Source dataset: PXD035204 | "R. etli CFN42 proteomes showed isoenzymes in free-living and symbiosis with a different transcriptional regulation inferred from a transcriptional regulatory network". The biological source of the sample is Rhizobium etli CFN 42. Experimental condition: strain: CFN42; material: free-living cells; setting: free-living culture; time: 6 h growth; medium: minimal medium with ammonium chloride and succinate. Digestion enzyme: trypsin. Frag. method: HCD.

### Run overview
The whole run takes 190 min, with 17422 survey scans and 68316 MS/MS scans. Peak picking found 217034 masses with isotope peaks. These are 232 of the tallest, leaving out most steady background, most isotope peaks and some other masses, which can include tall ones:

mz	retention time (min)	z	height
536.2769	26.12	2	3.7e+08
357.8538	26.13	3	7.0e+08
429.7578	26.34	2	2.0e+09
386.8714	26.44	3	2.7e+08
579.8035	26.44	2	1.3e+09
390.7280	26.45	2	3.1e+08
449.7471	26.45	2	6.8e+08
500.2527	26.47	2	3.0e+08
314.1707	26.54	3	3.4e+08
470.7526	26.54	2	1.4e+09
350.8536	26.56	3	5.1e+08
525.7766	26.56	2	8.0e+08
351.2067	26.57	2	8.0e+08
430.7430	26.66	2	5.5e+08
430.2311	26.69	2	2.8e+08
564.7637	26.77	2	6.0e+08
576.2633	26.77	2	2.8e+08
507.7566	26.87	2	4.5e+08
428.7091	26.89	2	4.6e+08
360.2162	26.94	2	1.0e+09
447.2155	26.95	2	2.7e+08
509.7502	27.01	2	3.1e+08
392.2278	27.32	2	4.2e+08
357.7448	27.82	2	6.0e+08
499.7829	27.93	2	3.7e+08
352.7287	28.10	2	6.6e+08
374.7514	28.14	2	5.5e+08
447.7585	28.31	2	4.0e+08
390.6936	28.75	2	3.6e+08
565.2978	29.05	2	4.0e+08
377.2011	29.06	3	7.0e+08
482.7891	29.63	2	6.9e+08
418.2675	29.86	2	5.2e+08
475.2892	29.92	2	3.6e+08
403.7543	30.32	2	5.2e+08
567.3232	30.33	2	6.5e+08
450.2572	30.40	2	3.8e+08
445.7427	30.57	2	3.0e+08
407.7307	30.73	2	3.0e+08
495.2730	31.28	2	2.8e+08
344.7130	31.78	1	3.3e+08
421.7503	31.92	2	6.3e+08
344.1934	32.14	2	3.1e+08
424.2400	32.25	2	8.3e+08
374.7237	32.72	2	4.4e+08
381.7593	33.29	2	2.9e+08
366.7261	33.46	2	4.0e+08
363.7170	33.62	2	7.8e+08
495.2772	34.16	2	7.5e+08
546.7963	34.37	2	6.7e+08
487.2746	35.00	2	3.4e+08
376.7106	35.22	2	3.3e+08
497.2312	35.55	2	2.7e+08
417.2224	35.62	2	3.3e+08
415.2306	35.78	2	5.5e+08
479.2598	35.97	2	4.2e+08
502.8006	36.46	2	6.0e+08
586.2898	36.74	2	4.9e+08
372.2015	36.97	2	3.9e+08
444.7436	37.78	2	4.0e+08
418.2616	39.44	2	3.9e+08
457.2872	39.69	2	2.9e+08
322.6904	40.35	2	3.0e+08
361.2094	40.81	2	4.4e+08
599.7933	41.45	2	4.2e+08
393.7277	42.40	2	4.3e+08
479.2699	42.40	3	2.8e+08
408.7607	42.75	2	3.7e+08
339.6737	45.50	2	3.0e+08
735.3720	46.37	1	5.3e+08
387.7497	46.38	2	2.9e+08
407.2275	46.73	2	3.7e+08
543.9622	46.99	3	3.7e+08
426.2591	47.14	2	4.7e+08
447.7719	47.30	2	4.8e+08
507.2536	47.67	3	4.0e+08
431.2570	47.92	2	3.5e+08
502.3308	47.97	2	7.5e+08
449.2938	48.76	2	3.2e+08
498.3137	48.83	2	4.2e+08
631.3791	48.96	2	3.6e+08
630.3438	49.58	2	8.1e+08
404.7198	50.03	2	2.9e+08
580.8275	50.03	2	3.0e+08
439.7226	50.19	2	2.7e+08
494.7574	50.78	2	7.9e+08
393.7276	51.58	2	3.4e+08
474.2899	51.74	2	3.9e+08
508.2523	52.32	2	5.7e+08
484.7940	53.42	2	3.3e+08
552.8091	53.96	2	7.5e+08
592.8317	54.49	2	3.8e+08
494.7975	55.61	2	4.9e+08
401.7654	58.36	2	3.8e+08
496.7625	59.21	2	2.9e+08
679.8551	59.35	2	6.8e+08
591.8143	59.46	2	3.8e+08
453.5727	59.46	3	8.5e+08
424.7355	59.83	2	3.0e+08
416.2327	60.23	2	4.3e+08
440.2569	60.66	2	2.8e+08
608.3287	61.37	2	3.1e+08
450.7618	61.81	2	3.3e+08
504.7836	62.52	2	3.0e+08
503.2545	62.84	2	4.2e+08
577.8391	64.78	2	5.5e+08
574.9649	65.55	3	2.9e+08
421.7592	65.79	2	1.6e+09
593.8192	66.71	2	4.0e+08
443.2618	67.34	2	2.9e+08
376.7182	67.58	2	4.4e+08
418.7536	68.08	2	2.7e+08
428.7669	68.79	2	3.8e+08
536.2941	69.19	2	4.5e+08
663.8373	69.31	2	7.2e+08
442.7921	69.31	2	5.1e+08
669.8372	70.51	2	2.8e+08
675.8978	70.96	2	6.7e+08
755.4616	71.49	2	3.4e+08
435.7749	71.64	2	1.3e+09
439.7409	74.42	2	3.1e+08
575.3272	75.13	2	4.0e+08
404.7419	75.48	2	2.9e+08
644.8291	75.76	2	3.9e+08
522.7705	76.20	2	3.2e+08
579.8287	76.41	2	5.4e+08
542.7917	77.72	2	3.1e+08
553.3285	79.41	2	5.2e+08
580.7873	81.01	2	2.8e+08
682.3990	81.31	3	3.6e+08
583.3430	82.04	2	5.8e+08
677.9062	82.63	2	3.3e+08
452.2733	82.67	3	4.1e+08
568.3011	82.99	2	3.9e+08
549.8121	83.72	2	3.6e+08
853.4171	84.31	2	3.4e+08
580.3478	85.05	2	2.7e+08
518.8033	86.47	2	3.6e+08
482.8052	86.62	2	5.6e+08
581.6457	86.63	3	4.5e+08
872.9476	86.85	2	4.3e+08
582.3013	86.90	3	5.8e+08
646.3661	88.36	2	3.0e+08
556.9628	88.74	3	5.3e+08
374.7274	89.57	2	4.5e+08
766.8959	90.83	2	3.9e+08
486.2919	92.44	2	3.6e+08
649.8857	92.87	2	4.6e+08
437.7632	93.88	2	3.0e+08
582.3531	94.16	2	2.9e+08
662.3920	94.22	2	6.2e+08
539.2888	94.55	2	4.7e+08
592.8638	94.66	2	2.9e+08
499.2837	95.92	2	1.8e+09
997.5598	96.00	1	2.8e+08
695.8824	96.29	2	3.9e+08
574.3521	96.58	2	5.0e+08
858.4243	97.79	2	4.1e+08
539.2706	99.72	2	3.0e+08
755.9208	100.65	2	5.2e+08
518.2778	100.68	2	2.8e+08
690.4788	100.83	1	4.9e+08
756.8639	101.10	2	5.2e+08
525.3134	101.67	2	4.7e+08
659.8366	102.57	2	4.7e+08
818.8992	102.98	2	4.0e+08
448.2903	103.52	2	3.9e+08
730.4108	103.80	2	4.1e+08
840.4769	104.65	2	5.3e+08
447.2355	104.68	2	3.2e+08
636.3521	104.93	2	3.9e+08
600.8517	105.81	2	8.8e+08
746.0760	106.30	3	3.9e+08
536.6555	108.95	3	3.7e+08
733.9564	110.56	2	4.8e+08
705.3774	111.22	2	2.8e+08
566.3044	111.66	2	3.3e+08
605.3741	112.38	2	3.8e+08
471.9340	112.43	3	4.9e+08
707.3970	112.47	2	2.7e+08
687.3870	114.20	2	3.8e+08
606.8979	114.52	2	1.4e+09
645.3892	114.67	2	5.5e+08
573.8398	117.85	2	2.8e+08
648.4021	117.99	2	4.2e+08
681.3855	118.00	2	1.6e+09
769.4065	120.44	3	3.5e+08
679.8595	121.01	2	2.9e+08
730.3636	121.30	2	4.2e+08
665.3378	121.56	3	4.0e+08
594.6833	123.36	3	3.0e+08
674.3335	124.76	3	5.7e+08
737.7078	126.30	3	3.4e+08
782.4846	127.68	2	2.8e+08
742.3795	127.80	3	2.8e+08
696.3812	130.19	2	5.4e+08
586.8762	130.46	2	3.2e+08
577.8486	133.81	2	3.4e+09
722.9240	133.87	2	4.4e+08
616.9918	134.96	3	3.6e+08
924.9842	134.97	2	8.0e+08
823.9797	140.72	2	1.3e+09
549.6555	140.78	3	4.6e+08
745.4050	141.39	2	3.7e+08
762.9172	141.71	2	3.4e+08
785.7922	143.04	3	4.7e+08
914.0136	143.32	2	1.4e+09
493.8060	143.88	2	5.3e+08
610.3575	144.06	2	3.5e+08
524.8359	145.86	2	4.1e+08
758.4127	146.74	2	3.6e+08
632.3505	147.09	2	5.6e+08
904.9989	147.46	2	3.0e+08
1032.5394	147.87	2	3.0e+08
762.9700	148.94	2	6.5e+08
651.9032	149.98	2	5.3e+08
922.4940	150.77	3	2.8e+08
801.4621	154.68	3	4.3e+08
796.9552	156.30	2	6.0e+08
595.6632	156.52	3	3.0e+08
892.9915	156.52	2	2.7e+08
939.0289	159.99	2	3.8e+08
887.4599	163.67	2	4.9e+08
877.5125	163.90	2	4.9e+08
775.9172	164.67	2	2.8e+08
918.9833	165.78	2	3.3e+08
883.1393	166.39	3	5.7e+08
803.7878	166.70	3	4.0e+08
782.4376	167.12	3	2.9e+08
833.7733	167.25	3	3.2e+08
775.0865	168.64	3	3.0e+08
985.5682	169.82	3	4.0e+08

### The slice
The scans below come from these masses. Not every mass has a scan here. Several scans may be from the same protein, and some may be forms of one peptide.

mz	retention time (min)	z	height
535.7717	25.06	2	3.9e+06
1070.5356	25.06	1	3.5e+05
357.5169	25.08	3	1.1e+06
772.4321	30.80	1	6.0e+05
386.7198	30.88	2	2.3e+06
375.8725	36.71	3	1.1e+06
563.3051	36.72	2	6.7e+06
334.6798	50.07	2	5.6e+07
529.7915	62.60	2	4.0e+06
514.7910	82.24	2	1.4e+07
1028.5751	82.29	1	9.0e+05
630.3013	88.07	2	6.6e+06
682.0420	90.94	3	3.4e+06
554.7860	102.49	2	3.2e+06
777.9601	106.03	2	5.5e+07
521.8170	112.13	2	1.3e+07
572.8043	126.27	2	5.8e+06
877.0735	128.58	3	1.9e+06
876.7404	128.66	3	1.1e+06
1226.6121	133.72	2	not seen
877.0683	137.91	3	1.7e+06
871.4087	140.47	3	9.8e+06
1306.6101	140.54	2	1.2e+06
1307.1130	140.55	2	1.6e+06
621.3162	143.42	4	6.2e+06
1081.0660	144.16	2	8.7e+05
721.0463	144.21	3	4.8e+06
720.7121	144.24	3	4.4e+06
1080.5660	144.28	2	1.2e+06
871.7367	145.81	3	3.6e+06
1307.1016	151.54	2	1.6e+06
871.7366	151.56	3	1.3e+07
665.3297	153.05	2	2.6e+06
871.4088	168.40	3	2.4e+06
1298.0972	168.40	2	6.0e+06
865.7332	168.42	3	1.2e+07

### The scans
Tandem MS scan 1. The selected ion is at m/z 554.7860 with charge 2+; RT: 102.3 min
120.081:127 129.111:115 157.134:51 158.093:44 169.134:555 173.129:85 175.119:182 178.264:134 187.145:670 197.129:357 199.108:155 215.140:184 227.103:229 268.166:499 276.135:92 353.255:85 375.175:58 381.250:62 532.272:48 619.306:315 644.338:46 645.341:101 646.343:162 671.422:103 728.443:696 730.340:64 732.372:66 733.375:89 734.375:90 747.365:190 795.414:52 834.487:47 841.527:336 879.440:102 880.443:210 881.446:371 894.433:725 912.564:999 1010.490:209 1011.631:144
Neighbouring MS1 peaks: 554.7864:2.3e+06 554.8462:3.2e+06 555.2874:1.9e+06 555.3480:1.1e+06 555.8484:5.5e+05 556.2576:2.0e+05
Proposed peptide: TIFQSLEDR (confidence 0.99)
Annotation:
ion	m/z
immonium F	120.081
y1-NH3	158.093
y1	175.119
a2	187.145
b2-H2O	197.129
b2	215.140
y4	532.272
y5	619.306
y6-NH3	730.340
y6	747.365
y7	894.433

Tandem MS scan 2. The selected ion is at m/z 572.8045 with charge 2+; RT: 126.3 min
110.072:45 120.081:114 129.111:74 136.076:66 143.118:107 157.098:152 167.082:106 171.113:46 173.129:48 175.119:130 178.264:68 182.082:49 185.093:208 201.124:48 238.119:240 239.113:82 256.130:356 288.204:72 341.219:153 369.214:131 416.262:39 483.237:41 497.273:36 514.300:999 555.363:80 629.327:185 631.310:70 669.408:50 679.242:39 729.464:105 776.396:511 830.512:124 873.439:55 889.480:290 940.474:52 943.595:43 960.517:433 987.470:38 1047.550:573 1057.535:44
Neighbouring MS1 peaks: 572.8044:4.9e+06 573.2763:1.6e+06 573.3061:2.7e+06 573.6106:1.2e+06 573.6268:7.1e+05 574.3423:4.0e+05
Proposed peptide: PSALFDPLER (confidence 0.99)
Annotation:
ion	m/z
immonium F	120.081
a2	157.098
b2-H2O	167.082
y1	175.119
b2	185.093
b3-H2O	238.119
b3	256.130
a4	341.219
b4	369.214
y4-NH3	497.273
y4	514.300
y5	629.327
b6	631.310
y6	776.396
y7	889.480
y8	960.517
y9	1047.550

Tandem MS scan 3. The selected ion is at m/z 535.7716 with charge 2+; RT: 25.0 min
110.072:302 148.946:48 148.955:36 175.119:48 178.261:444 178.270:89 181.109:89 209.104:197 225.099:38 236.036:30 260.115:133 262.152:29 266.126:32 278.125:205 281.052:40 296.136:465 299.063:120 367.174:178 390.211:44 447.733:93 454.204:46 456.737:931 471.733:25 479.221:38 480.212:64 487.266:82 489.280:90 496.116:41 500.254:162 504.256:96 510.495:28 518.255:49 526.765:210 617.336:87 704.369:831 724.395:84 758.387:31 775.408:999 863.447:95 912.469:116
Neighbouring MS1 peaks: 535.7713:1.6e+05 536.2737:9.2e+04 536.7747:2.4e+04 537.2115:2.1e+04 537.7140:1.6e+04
Proposed peptide: ASHASQVQSR (confidence 0.99)
Annotation:
ion	m/z
immonium H	110.072
y1	175.119
HA-CO internal	181.109
HA internal	209.104
SH internal	225.099
y2	262.152
b3-H2O	278.125
b3	296.136
b4	367.174
y3	390.211
y8-H2O++	447.733
b5	454.204
y8++	456.737
y4	489.280
y9++	500.254
p-H2O++	526.765
y5	617.336
y6	704.369
y7-NH3	758.387
y7	775.408
y8	912.469

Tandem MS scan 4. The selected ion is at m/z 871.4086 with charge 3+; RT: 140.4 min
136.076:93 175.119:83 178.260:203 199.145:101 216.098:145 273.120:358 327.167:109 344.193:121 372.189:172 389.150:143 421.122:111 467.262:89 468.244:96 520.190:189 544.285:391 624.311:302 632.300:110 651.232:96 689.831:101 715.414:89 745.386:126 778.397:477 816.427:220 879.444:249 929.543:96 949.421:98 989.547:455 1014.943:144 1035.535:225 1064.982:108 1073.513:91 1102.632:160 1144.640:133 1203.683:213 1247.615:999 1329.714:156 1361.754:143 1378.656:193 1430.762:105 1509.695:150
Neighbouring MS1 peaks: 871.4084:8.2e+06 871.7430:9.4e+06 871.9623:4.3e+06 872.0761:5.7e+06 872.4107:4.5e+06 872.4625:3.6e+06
Proposed peptide: TNGVLVMC(+57.02)EVMMPDGVTPHPSNAR (confidence 0.99)
Annotation:
ion	m/z
y1	175.119
b2	216.098
b3	273.120
a4	344.193
b4	372.189
C(+57.02)EV internal	389.150
MC(+57.02)E internal	421.122
b5-H2O	467.262
b5-NH3	468.244
VMC(+57.02)E internal	520.190
y5	544.285
y12++	624.311
y13++	689.831
y7	778.397
y8	879.444
y17++	949.421
y18++	1014.943
y10	1035.535
y12	1247.615
y13	1378.656
y14	1509.695
Likely interfering peptide: VVLTGGASQLTGLAEVAR, charge 2, m/z 871.50; its peaks: b2 199.145, y7 715.414, y9 929.543, y11 1144.640, y14 1329.714, y15 1430.762

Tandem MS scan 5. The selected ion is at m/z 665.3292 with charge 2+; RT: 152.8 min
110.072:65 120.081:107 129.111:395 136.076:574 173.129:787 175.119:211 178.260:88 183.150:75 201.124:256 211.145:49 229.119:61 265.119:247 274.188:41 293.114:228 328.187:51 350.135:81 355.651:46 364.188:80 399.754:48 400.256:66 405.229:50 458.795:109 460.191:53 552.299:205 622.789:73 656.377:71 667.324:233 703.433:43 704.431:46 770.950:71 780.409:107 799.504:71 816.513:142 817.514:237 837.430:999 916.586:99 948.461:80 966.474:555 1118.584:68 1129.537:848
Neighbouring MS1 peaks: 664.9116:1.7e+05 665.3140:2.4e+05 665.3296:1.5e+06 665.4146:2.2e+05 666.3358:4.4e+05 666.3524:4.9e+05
Proposed peptide: SIYEGLDFMVR (confidence 0.99)
Annotation:
ion	m/z
immonium F	120.081
immonium Y	136.076
a2	173.129
y1	175.119
b2	201.124
LD internal	229.119
YE-CO internal	265.119
y2	274.188
YE internal	293.114
YEG internal	350.135
b3	364.188
y3	405.229
y4	552.299
y5	667.324
y6	780.409
y7	837.430
y8-H2O	948.461
y8	966.474
y9	1129.537

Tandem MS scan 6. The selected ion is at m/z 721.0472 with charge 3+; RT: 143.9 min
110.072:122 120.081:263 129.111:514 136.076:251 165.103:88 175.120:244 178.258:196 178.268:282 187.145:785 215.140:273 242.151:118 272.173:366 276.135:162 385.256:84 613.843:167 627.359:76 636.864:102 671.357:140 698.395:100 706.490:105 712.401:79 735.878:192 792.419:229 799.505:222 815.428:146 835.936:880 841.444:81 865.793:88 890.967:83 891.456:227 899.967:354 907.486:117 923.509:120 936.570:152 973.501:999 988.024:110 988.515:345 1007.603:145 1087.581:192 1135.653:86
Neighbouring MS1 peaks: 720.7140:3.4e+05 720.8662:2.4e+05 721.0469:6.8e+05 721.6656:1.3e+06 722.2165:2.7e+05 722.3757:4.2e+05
Proposed peptide: TIFQSLEDRFPQAGQGPLR selected as M+1 (confidence 0.99)
Annotation:
ion	m/z
immonium F	120.081
y1	175.120
a2	187.145
b2	215.140
FQ internal	276.135
y3	385.256
y11++	613.843
y6	627.359
y12++	671.357
y7	698.395
y13++	735.878
y14++	792.419
y15++	835.936
y16-H2O++	890.967
y16-NH3++	891.456
y16++	899.967
y9	923.509
y17++	973.501

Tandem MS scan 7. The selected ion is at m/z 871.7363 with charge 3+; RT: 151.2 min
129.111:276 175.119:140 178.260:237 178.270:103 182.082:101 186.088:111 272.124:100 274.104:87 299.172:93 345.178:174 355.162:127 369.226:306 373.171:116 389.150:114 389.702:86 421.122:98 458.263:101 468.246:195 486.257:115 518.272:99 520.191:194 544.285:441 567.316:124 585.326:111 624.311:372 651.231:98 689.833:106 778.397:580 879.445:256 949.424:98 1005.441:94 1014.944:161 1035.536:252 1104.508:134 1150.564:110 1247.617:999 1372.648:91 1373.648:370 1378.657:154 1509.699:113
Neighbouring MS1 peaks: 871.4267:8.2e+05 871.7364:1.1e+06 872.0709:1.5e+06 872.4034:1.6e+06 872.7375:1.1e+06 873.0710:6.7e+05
Against scan 4, this peptide measures about 0.98 Da heavier. Recurring here: scan 4's y10, y12, y12++, y13, y13++, y14, y17++ and y18++. Shifted by that mass: scan 4's b3 to 274.104, b4 to 373.171.
Proposed peptide: TN(+0.98)GVLVMC(+57.02)EVMMPDGVTPHPSNAR (confidence 0.95)
Annotation:
ion	m/z
y1	175.119
NA internal	186.088
N(+0.98)GV internal	272.124
b3	274.104
a4	345.178
b4-H2O	355.162
b4	373.171
C(+57.02)EV internal	389.150
y7++	389.702
MC(+57.02)E internal	421.122
a5	458.263
b5-H2O	468.246
b5	486.257
y10++	518.272
VMC(+57.02)E internal	520.191
y5	544.285
b6-H2O	567.316
b6	585.326
y12++	624.311
y13++	689.833
y7	778.397
y8	879.445
y17++	949.424
b9	1005.441
y18++	1014.944
y10	1035.536
b10	1104.508
y11	1150.564
y12	1247.617
y13	1378.657
y14	1509.699

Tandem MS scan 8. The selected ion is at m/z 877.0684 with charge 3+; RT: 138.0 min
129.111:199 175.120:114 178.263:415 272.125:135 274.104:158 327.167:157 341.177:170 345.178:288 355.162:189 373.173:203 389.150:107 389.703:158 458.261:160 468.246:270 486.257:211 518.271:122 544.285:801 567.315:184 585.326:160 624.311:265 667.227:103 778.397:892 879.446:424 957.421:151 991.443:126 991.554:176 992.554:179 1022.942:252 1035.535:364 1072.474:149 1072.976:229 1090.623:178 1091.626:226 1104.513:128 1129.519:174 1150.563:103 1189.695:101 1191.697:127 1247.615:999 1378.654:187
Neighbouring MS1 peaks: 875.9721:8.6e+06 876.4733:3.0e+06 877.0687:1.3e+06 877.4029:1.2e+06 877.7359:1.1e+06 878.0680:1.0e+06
Against scan 7, the neutral mass is about 16.00 Da heavier. Shared peaks include scan 7's y7++, y8, y10, y10++, y11, y12, y12++ and y13. Moved by the same mass, divided by the ion's charge: that scan's y17++ to 957.421, y18++ to 1022.942.
Proposed peptide: TN(+0.98)GVLVMC(+57.02)EVM(+15.99)MPDGVTPHPSNAR (confidence 0.85); else TN(+0.98)GVLVMC(+57.02)EVMM(+15.99)PDGVTPHPSNAR (confidence 0.10)
Annotation for the leading candidate:
ion	m/z
y1	175.120
N(+0.98)GV internal	272.125
b3	274.104
y6++	341.177
a4	345.178
b4-H2O	355.162
b4	373.173
C(+57.02)EV internal	389.150
y7++	389.703
a5	458.261
b5-H2O	468.246
b5	486.257
y10++	518.271
y5	544.285
b6-H2O	567.315
b6	585.326
y12++	624.311
y7	778.397
y8	879.446
y17++	957.421
y18++	1022.942
y10	1035.535
y19++	1072.474
y19++ iso1	1072.976
b10	1104.513
y11	1150.563
y12	1247.615
y13	1378.654

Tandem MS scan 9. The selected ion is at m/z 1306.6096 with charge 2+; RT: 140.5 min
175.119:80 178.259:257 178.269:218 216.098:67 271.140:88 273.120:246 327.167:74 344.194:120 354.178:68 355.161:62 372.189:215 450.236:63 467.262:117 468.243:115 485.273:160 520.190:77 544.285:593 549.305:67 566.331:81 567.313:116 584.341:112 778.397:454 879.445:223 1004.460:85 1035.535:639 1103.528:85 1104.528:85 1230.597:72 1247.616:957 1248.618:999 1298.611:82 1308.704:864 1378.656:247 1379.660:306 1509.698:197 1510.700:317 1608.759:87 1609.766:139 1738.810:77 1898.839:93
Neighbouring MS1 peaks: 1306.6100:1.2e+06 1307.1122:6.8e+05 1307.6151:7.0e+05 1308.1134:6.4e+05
Same neutral mass as scan 4, at another charge and at about the same time. The peaks in common include scan 4's y1, y5, y7, y8, y10, y12, y13 and y14.
Proposed peptide: TNGVLVMC(+57.02)EVMMPDGVTPHPSNAR (confidence 0.99)
Annotation:
ion	m/z
y1	175.119
b2	216.098
NGV internal	271.140
b3	273.120
a4	344.194
b4-H2O	354.178
b4-NH3	355.161
b4	372.189
b5-H2O	467.262
b5-NH3	468.243
b5	485.273
VMC(+57.02)E internal	520.190
y5	544.285
b6-H2O	566.331
b6-NH3	567.313
b6	584.341
y7	778.397
y8	879.445
b9	1004.460
y10	1035.535
b10	1103.528
b10 iso1	1104.528
y12-NH3	1230.597
y12	1247.616
y12 iso1	1248.618
y13	1378.656
y13 iso1	1379.660
y14	1509.698
y14 iso1	1510.700
y15	1608.759
y15 iso1	1609.766

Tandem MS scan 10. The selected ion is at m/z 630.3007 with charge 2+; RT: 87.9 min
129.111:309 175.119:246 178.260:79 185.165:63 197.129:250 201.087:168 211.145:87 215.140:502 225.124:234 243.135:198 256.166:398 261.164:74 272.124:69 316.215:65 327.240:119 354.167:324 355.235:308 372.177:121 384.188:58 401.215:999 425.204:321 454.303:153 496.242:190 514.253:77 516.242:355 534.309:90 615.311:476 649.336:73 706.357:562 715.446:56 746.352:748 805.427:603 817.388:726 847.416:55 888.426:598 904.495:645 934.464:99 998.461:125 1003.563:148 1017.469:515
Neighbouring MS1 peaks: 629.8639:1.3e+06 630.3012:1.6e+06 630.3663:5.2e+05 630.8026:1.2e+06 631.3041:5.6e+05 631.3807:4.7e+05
Proposed peptide: ELEAAMVDPER (confidence 0.99)
Annotation:
ion	m/z
y1	175.119
EA internal	201.087
a2	215.140
b2-H2O	225.124
b2	243.135
EAA internal	272.124
b3-H2O	354.167
b3	372.177
y3-NH3	384.188
y3	401.215
b4-H2O	425.204
b5-H2O	496.242
b5	514.253
y4	516.242
y5	615.311
y6	746.352
y7	817.388
y8	888.426
y9	1017.469

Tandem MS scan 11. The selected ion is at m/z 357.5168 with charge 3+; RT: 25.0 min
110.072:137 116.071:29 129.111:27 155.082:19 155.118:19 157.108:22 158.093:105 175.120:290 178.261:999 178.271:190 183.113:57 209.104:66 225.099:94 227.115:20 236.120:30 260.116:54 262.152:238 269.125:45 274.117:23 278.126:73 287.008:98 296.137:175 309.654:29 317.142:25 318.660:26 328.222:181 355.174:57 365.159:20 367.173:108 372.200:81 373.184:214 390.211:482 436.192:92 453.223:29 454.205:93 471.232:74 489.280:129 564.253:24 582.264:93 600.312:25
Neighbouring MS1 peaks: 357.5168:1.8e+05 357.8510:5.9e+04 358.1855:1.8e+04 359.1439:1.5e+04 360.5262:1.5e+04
The same neutral mass as scan 3, at another charge and at about the same time. Shared peaks include that scan's b3, b4, b5, y1, y2, y3 and y4.
Proposed peptide: ASHASQVQSR (confidence 0.99)
Annotation:
ion	m/z
immonium H	110.072
y1-H2O	157.108
y1-NH3	158.093
y1	175.120
HA internal	209.104
SH internal	225.099
y2	262.152
b3-H2O	278.126
b3	296.137
b4	367.173
y3-H2O	372.200
y3-NH3	373.184
y3	390.211
b5-H2O	436.192
b5	454.205
y4	489.280
b6-H2O	564.253
b6	582.264
y5-NH3	600.312

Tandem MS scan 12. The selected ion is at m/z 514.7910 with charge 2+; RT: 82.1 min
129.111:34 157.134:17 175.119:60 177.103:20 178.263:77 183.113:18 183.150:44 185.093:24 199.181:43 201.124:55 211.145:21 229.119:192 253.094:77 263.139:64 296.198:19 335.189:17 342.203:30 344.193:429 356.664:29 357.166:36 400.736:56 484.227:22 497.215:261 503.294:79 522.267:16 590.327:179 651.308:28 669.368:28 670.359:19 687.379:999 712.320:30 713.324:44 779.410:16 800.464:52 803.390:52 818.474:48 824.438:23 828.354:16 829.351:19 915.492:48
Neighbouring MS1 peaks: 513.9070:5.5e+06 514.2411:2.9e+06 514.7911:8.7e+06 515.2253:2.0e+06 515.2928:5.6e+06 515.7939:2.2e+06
Proposed peptide: LDIPSGTAVR (confidence 0.99)
Annotation:
ion	m/z
y1	175.119
IP-CO internal	183.150
PS internal	185.093
a2	201.124
IP internal	211.145
b2	229.119
y7-H2O++	335.189
b3	342.203
y7++	344.193
y8++	400.736
y5	503.294
y6	590.327
y7-H2O	669.368
y7-NH3	670.359
y7	687.379
y8	800.464
y9	915.492

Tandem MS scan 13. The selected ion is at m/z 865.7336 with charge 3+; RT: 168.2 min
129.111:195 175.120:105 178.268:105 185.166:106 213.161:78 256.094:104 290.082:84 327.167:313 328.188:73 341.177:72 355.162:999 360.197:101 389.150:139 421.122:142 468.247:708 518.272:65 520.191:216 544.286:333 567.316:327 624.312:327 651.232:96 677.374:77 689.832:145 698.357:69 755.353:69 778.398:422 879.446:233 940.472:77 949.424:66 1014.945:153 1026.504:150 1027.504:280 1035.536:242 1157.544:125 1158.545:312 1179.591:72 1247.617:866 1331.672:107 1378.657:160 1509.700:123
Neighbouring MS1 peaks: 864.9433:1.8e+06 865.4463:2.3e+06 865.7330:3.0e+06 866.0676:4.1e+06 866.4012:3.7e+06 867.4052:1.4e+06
Relative to scan 4, this peptide measures about 17.03 Da lighter. Shared peaks include that scan's y10, y12, y12++, y13, y13++, y14, y17++ and y18++. Shifted by that mass: that scan's b3 to 256.094, b4 to 355.162.
Proposed peptide: TN(-17.03)GVLVMC(+57.02)EVMMPDGVTPHPSNAR (confidence 0.70); else another sequence or form (confidence 0.30)
Annotation:
ion	m/z
y1	175.120
VL-CO internal	185.166
VL internal	213.161
b3	256.094
C(+57.02)E internal	290.082
a4	327.167
y6++	341.177
b4	355.162
y3	360.197
C(+57.02)EV internal	389.150
MC(+57.02)E internal	421.122
b5	468.247
y10++	518.272
VMC(+57.02)E internal	520.191
y5	544.286
b6	567.316
y12++	624.312
y13++	689.832
b7	698.357
y14++	755.353
y7	778.398
y8	879.446
y17++	949.424
y18++	1014.945
y10	1035.536
y12	1247.617
y13	1378.657
y14	1509.700

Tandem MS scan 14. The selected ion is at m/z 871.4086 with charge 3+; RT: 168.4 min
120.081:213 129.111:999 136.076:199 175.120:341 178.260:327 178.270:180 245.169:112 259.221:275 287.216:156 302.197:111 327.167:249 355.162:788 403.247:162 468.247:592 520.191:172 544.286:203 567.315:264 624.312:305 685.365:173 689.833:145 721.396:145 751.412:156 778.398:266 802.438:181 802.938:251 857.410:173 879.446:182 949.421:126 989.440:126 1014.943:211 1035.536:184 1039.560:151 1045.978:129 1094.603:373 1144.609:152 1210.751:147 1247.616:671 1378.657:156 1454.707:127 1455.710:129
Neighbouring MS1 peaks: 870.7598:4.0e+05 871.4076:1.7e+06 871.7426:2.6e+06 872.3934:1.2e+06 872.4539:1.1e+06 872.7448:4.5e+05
Same precursor as scan 4, but 28 min later. Recurring here: scan 4's y8, y10, y12, y12++, y13, y13++, y17++ and y18++.
Proposed peptide: TNGVLVMC(+57.02)EVMMPDGVTPHPSNAR (confidence 0.90)
Annotation:
ion	m/z
y1	175.120
b4-NH3	355.162
b5-NH3	468.247
VMC(+57.02)E internal	520.191
y5	544.286
b6-NH3	567.315
y12++	624.312
y13++	689.833
y7	778.398
b8-H2O	857.410
y8	879.446
y17++	949.421
y18++	1014.943
y10	1035.536
y12	1247.616
y13	1378.657

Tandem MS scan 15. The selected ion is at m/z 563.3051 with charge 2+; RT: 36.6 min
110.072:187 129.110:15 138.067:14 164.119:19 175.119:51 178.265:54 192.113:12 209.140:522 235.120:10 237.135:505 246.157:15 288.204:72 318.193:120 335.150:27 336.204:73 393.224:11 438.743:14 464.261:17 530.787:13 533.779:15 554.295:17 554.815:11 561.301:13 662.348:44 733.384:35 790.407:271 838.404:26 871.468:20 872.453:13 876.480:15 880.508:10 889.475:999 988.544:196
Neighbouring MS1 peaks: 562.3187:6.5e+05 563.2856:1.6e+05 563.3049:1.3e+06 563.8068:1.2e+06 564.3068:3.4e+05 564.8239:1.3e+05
Proposed peptide: HVVGATSGELR (confidence 0.99)
Annotation:
ion	m/z
immonium H	110.072
y1	175.119
a2	209.140
b2	237.135
y2	288.204
b3-H2O	318.193
b3	336.204
b4	393.224
b5	464.261
p-H2O++	554.295
y5	561.301
y6	662.348
y7	733.384
y8	790.407
b9	838.404
y9-H2O	871.468
y9-NH3	872.453
y9	889.475
y10	988.544

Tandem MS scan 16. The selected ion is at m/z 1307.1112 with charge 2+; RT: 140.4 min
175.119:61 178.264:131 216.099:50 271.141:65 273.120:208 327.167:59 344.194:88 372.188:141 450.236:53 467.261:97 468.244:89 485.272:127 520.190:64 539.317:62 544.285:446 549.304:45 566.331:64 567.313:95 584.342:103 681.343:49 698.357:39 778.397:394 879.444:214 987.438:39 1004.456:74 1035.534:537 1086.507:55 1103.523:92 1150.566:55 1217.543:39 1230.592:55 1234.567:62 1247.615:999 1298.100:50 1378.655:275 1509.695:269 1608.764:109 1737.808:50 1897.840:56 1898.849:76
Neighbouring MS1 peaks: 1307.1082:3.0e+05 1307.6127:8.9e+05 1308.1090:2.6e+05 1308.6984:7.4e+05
Proposed peptide: TNGVLVMC(+57.02)EVMMPDGVTPHPSNAR selected as M+1 (confidence 0.99)
Annotation:
ion	m/z
y1	175.119
b2	216.099
NGV internal	271.141
b3	273.120
a4	344.194
b4	372.188
b5-H2O	467.261
b5-NH3	468.244
b5	485.272
VMC(+57.02)E internal	520.190
y5	544.285
b6-H2O	566.331
b6-NH3	567.313
b6	584.342
y6	681.343
b7-NH3	698.357
y7	778.397
y8	879.444
b9	1004.456
y10	1035.534
b10-NH3	1086.507
b10	1103.523
y11	1150.566
b11-NH3	1217.543
y12-NH3	1230.592
b11	1234.567
y12	1247.615
p-NH3++	1298.100
y13	1378.655
y14	1509.695
y15	1608.764
y16	1737.808
y17	1897.840
y17 iso1	1898.849

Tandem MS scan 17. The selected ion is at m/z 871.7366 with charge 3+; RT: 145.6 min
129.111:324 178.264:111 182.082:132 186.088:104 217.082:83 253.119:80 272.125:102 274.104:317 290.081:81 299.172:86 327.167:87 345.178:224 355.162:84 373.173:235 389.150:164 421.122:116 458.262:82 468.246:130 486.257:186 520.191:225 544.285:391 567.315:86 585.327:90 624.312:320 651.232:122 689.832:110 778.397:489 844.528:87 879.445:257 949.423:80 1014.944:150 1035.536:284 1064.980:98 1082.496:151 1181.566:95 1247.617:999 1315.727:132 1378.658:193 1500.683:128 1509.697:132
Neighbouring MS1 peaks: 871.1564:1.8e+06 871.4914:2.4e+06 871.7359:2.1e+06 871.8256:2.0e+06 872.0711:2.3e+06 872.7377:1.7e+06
Same precursor as scan 7, but 6 min earlier. Shared peaks include that scan's y10, y12, y12++, y13, y13++, y14, y17++ and y18++.
Proposed peptide: TN(+0.98)GVLVMC(+57.02)EVMMPDGVTPHPSNAR (confidence 0.98)
Annotation:
ion	m/z
NA internal	186.088
b2	217.082
N(+0.98)GV internal	272.125
b3	274.104
C(+57.02)E internal	290.081
a4	345.178
b4-H2O	355.162
b4	373.173
C(+57.02)EV internal	389.150
MC(+57.02)E internal	421.122
a5	458.262
b5-H2O	468.246
b5	486.257
VMC(+57.02)E internal	520.191
y5	544.285
b6-H2O	567.315
b6	585.327
y12++	624.312
y13++	689.832
y7	778.397
y8	879.445
y17++	949.423
y18++	1014.944
y10	1035.536
y12	1247.617
y13	1378.658
y14	1509.697

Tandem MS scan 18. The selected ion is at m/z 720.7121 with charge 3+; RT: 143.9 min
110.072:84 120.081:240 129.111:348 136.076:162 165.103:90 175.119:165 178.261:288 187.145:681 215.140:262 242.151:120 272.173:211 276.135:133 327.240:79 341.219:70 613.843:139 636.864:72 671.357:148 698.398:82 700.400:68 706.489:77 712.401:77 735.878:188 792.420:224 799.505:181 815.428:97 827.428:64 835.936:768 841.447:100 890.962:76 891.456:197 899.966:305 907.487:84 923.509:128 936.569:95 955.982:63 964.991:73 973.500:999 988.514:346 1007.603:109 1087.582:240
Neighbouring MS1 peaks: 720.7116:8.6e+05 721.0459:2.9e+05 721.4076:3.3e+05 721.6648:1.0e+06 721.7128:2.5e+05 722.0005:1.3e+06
Proposed peptide: TIFQSLEDRFPQAGQGPLR (confidence 0.99)
Annotation:
ion	m/z
immonium F	120.081
y1	175.119
a2	187.145
b2	215.140
FQ internal	276.135
y11++	613.843
y12++	671.357
y7	698.398
y13++	735.878
y14++	792.420
y15-NH3++	827.428
y15++	835.936
y16-H2O++	890.962
y16-NH3++	891.456
y16++	899.966
y9	923.509
y17-NH3++	964.991
y17++	973.500

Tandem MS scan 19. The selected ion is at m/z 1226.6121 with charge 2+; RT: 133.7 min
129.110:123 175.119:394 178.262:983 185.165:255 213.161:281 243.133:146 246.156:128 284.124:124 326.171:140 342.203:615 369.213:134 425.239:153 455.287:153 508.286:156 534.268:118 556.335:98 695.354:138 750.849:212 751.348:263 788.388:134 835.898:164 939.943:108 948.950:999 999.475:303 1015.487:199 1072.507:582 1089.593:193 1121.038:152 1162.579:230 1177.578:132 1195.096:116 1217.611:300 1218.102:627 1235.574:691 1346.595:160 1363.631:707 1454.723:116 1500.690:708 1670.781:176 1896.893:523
Proposed peptide: VLELTPEGIHQYGGGYTEYVAR (confidence 0.99)
Annotation:
ion	m/z
y1	175.119
a2	185.165
b2	213.161
LE internal	243.133
y2	246.156
PEG internal	284.124
b3	342.203
b4	455.287
y4	508.286
PEGIH internal	534.268
b5	556.335
y13++	750.849
y13++ iso1	751.348
y15++	835.898
y17-H2O++	939.943
y17++	948.950
y18++	999.475
y9	1015.487
y10	1072.507
b10	1089.593
p-H2O++	1217.611
p-NH3++	1218.102
y11	1235.574
y12-NH3	1346.595
y12	1363.631
y13	1500.690
y15	1670.781
y17	1896.893

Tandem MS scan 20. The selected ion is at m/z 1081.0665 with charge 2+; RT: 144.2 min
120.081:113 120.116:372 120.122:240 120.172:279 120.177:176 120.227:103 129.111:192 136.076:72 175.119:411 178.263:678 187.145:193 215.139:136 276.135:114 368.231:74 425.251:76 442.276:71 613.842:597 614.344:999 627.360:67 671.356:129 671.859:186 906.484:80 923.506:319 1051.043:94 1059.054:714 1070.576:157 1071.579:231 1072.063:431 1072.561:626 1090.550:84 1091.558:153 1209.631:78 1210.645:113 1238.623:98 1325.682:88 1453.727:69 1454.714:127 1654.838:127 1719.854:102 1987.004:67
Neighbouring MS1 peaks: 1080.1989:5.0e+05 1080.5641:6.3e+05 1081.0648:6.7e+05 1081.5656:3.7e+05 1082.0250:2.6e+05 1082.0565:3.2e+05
Proposed peptide: TIFQSLEDRFPQAGQGPLR selected as M+1 (confidence 0.90)
Annotation:
ion	m/z
immonium F	120.081
y1	175.119
a2	187.145
b2	215.139
FQ internal	276.135
y3-NH3	368.231
y4-NH3	425.251
y4	442.276
y11++	613.842
y11++ iso1	614.344
y6	627.360
y12++	671.356
y12++ iso1	671.859
y9-NH3	906.484
y9	923.506
y10	1070.576
y10 iso1	1071.579
b9	1090.550
b9 iso1	1091.558
y13-NH3	1453.727

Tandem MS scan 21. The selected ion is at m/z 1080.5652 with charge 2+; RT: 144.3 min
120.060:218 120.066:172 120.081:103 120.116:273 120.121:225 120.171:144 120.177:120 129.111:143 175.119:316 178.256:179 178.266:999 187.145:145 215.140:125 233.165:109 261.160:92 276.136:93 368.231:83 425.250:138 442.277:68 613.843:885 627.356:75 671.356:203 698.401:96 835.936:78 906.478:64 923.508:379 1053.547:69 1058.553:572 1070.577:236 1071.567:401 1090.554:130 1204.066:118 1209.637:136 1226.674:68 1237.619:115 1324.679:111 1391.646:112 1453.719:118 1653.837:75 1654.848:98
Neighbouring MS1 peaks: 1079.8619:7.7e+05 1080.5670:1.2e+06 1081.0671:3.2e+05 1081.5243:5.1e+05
Same neutral mass as scan 18, at another charge and at about the same time. Recurring here: scan 18's b2, y1, y7, y9, y11++, y12++ and y15++.
Proposed peptide: TIFQSLEDRFPQAGQGPLR (confidence 0.99)
Annotation:
ion	m/z
immonium F	120.081
y1	175.119
a2	187.145
b2	215.140
IF-CO internal	233.165
IF internal	261.160
FQ internal	276.136
y3-NH3	368.231
y4-NH3	425.250
y4	442.277
y11++	613.843
y6	627.356
y12++	671.356
y7	698.401
y15++	835.936
y9-NH3	906.478
y9	923.508
y10-NH3	1053.547
y10	1070.577
p-H2O++	1071.567
b9	1090.554
y11	1226.674
b10	1237.619
y12-NH3	1324.679
y13-NH3	1453.719
y15-NH3	1653.837
y15-NH3 iso1	1654.848

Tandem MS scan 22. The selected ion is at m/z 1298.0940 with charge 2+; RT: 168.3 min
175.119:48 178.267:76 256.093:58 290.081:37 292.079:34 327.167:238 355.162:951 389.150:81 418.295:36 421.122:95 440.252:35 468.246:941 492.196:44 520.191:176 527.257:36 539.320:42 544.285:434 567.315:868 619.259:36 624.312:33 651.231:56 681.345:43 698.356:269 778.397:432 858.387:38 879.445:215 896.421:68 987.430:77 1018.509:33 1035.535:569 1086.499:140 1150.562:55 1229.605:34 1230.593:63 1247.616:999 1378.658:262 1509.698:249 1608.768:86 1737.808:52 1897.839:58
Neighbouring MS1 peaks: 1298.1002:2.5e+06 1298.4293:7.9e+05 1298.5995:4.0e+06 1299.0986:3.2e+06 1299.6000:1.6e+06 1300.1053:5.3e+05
Against scan 4, the neutral mass is about 17.03 Da lighter. The peaks in common include that scan's y5, y7, y8, y10, y12, y12++, y13 and y14. Moved by the same mass: scan 4's b3 to 256.093, b4 to 355.162.
Proposed peptide: TN(-17.03)GVLVMC(+57.02)EVMMPDGVTPHPSNAR (confidence 0.70); else another sequence or form (confidence 0.30)
Annotation:
ion	m/z
y1	175.119
b3	256.093
C(+57.02)E internal	290.081
MC(+57.02) internal	292.079
a4	327.167
b4	355.162
C(+57.02)EV internal	389.150
MC(+57.02)E internal	421.122
a5	440.252
b5	468.246
VMC(+57.02)E internal	520.191
y5-NH3	527.257
a6	539.320
y5	544.285
b6	567.315
y12++	624.312
y6	681.345
b7	698.356
y7	778.397
b8	858.387
y8	879.445
b9	987.430
y10-NH3	1018.509
y10	1035.535
b10	1086.499
y11	1150.562
y12-H2O	1229.605
y12-NH3	1230.593
y12	1247.616
y13	1378.658
y14	1509.698
y15	1608.768
y16	1737.808
y17	1897.839

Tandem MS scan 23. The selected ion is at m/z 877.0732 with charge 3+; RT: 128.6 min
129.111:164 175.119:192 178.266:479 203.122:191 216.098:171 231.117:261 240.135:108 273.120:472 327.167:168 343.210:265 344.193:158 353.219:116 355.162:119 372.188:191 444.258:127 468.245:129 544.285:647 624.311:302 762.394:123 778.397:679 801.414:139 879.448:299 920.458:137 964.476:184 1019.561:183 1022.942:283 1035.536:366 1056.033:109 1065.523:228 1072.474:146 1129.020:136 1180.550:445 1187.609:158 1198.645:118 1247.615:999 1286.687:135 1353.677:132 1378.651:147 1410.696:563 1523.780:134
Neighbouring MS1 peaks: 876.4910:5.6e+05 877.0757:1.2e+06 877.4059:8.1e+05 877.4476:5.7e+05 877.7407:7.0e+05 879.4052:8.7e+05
Proposed peptide: TNGVLVM(+15.99)C(+57.02)EVMMPDGVTPHPSNAR selected as M+1 (confidence 0.55); else TNGVLVMC(+57.02)EVM(+15.99)MPDGVTPHPSNAR selected as M+1 (confidence 0.40)
Annotation for the leading candidate:
ion	m/z
y1	175.119
VM-CO internal	203.122
b2	216.098
VM internal	231.117
b3	273.120
a4	344.193
b4-NH3	355.162
b4	372.188
b5-NH3	468.245
y5	544.285
y12++	624.311
y7	778.397
y8	879.448
y18++	1022.942
y10	1035.536
y19++	1072.474
y20++	1129.020
y12	1247.615
y13	1378.651

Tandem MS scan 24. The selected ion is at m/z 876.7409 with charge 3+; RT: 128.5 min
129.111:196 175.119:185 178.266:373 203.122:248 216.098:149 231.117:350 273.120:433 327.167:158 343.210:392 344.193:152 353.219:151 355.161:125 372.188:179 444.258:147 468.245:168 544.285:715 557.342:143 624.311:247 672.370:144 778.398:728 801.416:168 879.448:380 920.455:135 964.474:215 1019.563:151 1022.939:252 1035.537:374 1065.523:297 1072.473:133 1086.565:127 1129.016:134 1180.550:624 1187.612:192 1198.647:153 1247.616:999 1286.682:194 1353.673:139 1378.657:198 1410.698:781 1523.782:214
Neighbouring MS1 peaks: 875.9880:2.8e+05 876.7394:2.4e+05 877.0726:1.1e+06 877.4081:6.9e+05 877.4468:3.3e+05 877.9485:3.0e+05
Relative to scan 8, this peptide measures about 0.98 Da lighter. Shared peaks include scan 8's y7, y8, y10, y12, y12++, y13, y18++ and y19++. Shifted by that mass: scan 8's b3 to 273.120, b4 to 372.188.
Proposed peptide: TNGVLVM(+15.99)C(+57.02)EVMMPDGVTPHPSNAR (confidence 0.55); else TNGVLVMC(+57.02)EVM(+15.99)MPDGVTPHPSNAR (confidence 0.40)
Annotation for the leading candidate:
ion	m/z
y1	175.119
VM-CO internal	203.122
b2	216.098
VM internal	231.117
b3	273.120
a4	344.193
b4-NH3	355.161
b4	372.188
b5-NH3	468.245
y5	544.285
y12++	624.311
y7	778.398
y8	879.448
y18++	1022.939
y10	1035.537
y19++	1072.473
y20++	1129.016
y12	1247.616
y13	1378.657

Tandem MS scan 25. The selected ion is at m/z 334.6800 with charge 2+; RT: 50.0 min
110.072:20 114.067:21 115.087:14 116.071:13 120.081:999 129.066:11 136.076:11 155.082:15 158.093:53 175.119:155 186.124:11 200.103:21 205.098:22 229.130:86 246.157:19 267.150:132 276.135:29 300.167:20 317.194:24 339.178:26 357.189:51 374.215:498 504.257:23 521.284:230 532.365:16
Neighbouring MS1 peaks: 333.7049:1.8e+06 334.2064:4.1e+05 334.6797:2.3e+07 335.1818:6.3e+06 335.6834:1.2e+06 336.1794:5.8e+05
Proposed peptide: none found

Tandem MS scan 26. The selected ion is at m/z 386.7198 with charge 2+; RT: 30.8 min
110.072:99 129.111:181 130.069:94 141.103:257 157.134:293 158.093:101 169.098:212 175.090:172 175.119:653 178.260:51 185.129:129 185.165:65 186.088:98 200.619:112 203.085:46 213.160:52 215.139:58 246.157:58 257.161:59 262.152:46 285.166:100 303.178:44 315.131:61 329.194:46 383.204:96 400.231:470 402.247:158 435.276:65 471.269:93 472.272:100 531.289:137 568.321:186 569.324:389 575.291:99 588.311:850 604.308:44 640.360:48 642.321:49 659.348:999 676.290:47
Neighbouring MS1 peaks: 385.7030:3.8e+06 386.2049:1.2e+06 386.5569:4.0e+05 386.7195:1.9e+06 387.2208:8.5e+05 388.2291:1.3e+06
Proposed peptide: IAGEQVR (confidence 0.85); else another sequence or form (confidence 0.15)
Annotation:
ion	m/z
a2	157.134
y1-NH3	158.093
y1	175.119
b2	185.129
y2-NH3	257.161
GEQ internal	315.131
y3	402.247
y4	531.289
y5	588.311
y6-NH3	642.321
y6	659.348

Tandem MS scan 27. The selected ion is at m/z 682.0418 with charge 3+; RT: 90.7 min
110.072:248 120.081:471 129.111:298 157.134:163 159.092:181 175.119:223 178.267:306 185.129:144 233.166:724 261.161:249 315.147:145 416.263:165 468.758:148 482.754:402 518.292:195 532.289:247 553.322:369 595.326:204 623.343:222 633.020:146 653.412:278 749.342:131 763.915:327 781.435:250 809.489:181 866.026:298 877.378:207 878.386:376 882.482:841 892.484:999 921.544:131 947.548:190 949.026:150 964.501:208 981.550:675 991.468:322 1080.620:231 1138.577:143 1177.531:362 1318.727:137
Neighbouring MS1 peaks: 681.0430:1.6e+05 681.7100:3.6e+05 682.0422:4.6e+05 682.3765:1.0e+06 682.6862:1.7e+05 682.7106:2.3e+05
Proposed peptide: FLGSLHATHVVTVEHLAGR (confidence 0.50); else FIGSLHATHVVTVEHLAGR (confidence 0.50)
Annotation for the leading candidate:
ion	m/z
immonium H	110.072
immonium F	120.081
LA-CO internal	157.134
y1	175.119
LA internal	185.129
a2	233.166
b2	261.161
y4	416.263
b9++	482.754
b10++	532.289
y5	553.322
y17+++	595.326
b12-H2O++	623.343
y18+++	633.020
y14++	763.915
y7	781.435
y8	882.482
y17++	892.484
y18++	949.026
b9	964.501
y9	981.550
y10	1080.620
y12	1318.727

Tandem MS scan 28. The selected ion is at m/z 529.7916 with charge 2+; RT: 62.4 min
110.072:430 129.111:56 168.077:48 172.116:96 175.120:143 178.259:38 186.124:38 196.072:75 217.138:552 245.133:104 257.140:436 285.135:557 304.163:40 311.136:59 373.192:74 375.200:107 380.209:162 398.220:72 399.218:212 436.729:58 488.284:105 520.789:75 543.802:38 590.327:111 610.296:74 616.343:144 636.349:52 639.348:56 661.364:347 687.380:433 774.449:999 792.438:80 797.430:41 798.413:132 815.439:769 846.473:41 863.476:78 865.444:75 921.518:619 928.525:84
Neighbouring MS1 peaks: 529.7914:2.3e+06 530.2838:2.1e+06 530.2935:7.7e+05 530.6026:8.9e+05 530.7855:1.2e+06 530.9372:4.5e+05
Proposed peptide: HFLATLSNR (confidence 0.99)
Annotation:
ion	m/z
immonium H	110.072
y1	175.120
a2	257.140
b2	285.135
b3-H2O	380.209
b3	398.220
p-H2O++	520.789
y5	590.327
y6	661.364
y7	774.449
y8	921.518
Likely interfering peptide: MIQAQLAER, charge 2, m/z 530.28; its peaks: b2 245.133, y2 304.163, b3 373.192, y3 375.200, y4 488.284, y5 616.343, y6 687.380, y7 815.439, y8 928.525

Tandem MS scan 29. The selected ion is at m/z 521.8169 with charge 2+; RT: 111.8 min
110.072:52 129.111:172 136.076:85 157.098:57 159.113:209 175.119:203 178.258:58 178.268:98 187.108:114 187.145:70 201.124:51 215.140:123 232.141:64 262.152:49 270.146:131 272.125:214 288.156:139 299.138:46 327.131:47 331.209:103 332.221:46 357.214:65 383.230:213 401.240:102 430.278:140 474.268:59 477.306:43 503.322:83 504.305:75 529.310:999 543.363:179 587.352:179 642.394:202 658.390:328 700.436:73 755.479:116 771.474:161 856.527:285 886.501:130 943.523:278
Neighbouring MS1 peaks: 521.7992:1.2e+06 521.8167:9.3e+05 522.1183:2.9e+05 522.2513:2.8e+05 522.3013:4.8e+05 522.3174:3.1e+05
Proposed peptide: SVTLIPLSGR (confidence 0.99)
Annotation:
ion	m/z
a2	159.113
y1	175.119
b2	187.108
TL-CO internal	187.145
VT internal	201.124
TL internal	215.140
y2	232.141
b3-H2O	270.146
b3	288.156
b4-H2O	383.230
b4	401.240
y5	529.310
y6	642.394
y7	755.479
y8	856.527

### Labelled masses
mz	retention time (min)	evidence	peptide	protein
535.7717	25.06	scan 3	ASHASQVQSR	Probable ATP-binding protein YbiT (Q2K1U2)
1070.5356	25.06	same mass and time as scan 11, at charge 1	ASHASQVQSR	Probable ATP-binding protein YbiT (Q2K1U2)
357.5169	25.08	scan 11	ASHASQVQSR	Probable ATP-binding protein YbiT (Q2K1U2)
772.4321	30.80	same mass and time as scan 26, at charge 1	IAGEQVR	xdhA
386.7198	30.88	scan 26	IAGEQVR	xdhA
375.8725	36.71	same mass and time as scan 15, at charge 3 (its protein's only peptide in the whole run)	HVVGATSGELR	nifUch2 (rests on one peptide)
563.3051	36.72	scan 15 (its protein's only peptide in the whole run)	HVVGATSGELR	nifUch2 (rests on one peptide)
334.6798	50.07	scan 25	no label	-
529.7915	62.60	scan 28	HFLATLSNR	Probable ATP-binding protein YbiT (Q2K1U2)
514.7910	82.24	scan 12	LDIPSGTAVR	ureB
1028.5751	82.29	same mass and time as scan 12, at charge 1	LDIPSGTAVR	ureB
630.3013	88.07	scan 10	ELEAAMVDPER	Probable ATP-binding protein YbiT (Q2K1U2)
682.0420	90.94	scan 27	FLGSLHATHVVTVEHLAGR (I or L uncertain)	xdhA
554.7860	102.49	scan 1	TIFQSLEDR	Probable ATP-binding protein YbiT (Q2K1U2)
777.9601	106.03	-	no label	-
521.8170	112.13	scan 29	SVTLIPLSGR	ureB
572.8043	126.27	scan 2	PSALFDPLER	xdhA
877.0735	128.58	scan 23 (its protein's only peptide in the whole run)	TNGVLVM(+15.99)C(+57.02)EVMMPDGVTPHPSNAR selected as M+1 (site uncertain)	glnII (rests on one peptide)
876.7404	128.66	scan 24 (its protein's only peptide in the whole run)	TNGVLVM(+15.99)C(+57.02)EVMMPDGVTPHPSNAR (site uncertain)	glnII (rests on one peptide)
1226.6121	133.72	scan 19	VLELTPEGIHQYGGGYTEYVAR	Probable ATP-binding protein YbiT (Q2K1U2)
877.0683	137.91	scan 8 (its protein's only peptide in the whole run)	TN(+0.98)GVLVMC(+57.02)EVM(+15.99)MPDGVTPHPSNAR (site uncertain)	glnII (rests on one peptide)
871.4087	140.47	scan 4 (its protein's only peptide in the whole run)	TNGVLVMC(+57.02)EVMMPDGVTPHPSNAR	glnII (rests on one peptide)
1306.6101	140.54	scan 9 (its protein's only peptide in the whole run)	TNGVLVMC(+57.02)EVMMPDGVTPHPSNAR	glnII (rests on one peptide)
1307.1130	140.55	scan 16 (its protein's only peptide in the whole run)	TNGVLVMC(+57.02)EVMMPDGVTPHPSNAR selected as M+1	glnII (rests on one peptide)
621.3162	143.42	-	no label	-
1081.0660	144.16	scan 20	TIFQSLEDRFPQAGQGPLR selected as M+1	Probable ATP-binding protein YbiT (Q2K1U2)
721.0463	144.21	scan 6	TIFQSLEDRFPQAGQGPLR selected as M+1	Probable ATP-binding protein YbiT (Q2K1U2)
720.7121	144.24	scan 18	TIFQSLEDRFPQAGQGPLR	Probable ATP-binding protein YbiT (Q2K1U2)
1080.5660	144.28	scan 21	TIFQSLEDRFPQAGQGPLR	Probable ATP-binding protein YbiT (Q2K1U2)
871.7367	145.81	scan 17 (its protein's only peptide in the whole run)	TN(+0.98)GVLVMC(+57.02)EVMMPDGVTPHPSNAR	glnII (rests on one peptide)
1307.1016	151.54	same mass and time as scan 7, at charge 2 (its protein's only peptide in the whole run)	TN(+0.98)GVLVMC(+57.02)EVMMPDGVTPHPSNAR	glnII (rests on one peptide)
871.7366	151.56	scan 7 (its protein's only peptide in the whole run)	TN(+0.98)GVLVMC(+57.02)EVMMPDGVTPHPSNAR	glnII (rests on one peptide)
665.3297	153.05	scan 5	SIYEGLDFMVR	Probable ATP-binding protein YbiT (Q2K1U2)
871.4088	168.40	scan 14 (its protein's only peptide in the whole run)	TNGVLVMC(+57.02)EVMMPDGVTPHPSNAR	glnII (rests on one peptide)
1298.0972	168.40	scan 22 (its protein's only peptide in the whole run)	TN(-17.03)GVLVMC(+57.02)EVMMPDGVTPHPSNAR (uncertain)	glnII, if the peptide is right (rests on one peptide)
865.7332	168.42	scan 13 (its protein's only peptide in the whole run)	TN(-17.03)GVLVMC(+57.02)EVMMPDGVTPHPSNAR (uncertain)	glnII, if the peptide is right (rests on one peptide)

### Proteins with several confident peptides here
- Scans 1, 3, 5, 6, 10, 11, 18, 19, 20, 21 and 28: 7 peptides of Probable ATP-binding protein YbiT (RHE_PB00012, Q2K1U2). These scans cover residues 101-111, 282-291, 338-348, 405-423 and 500-530 of its 540 residues.
- Scans 2, 26 and 27: 3 peptides of Xanthine dehydrogenase protein (xdhA, Q2K5J6). These scans cover residues 73-91, 165-174 and 291-297 of its 488 residues.
- Scans 12 and 29: 2 peptides of Urease subunit beta (ureB, Q2K514). These scans cover residues 61-70 and 78-87 of its 101 residues.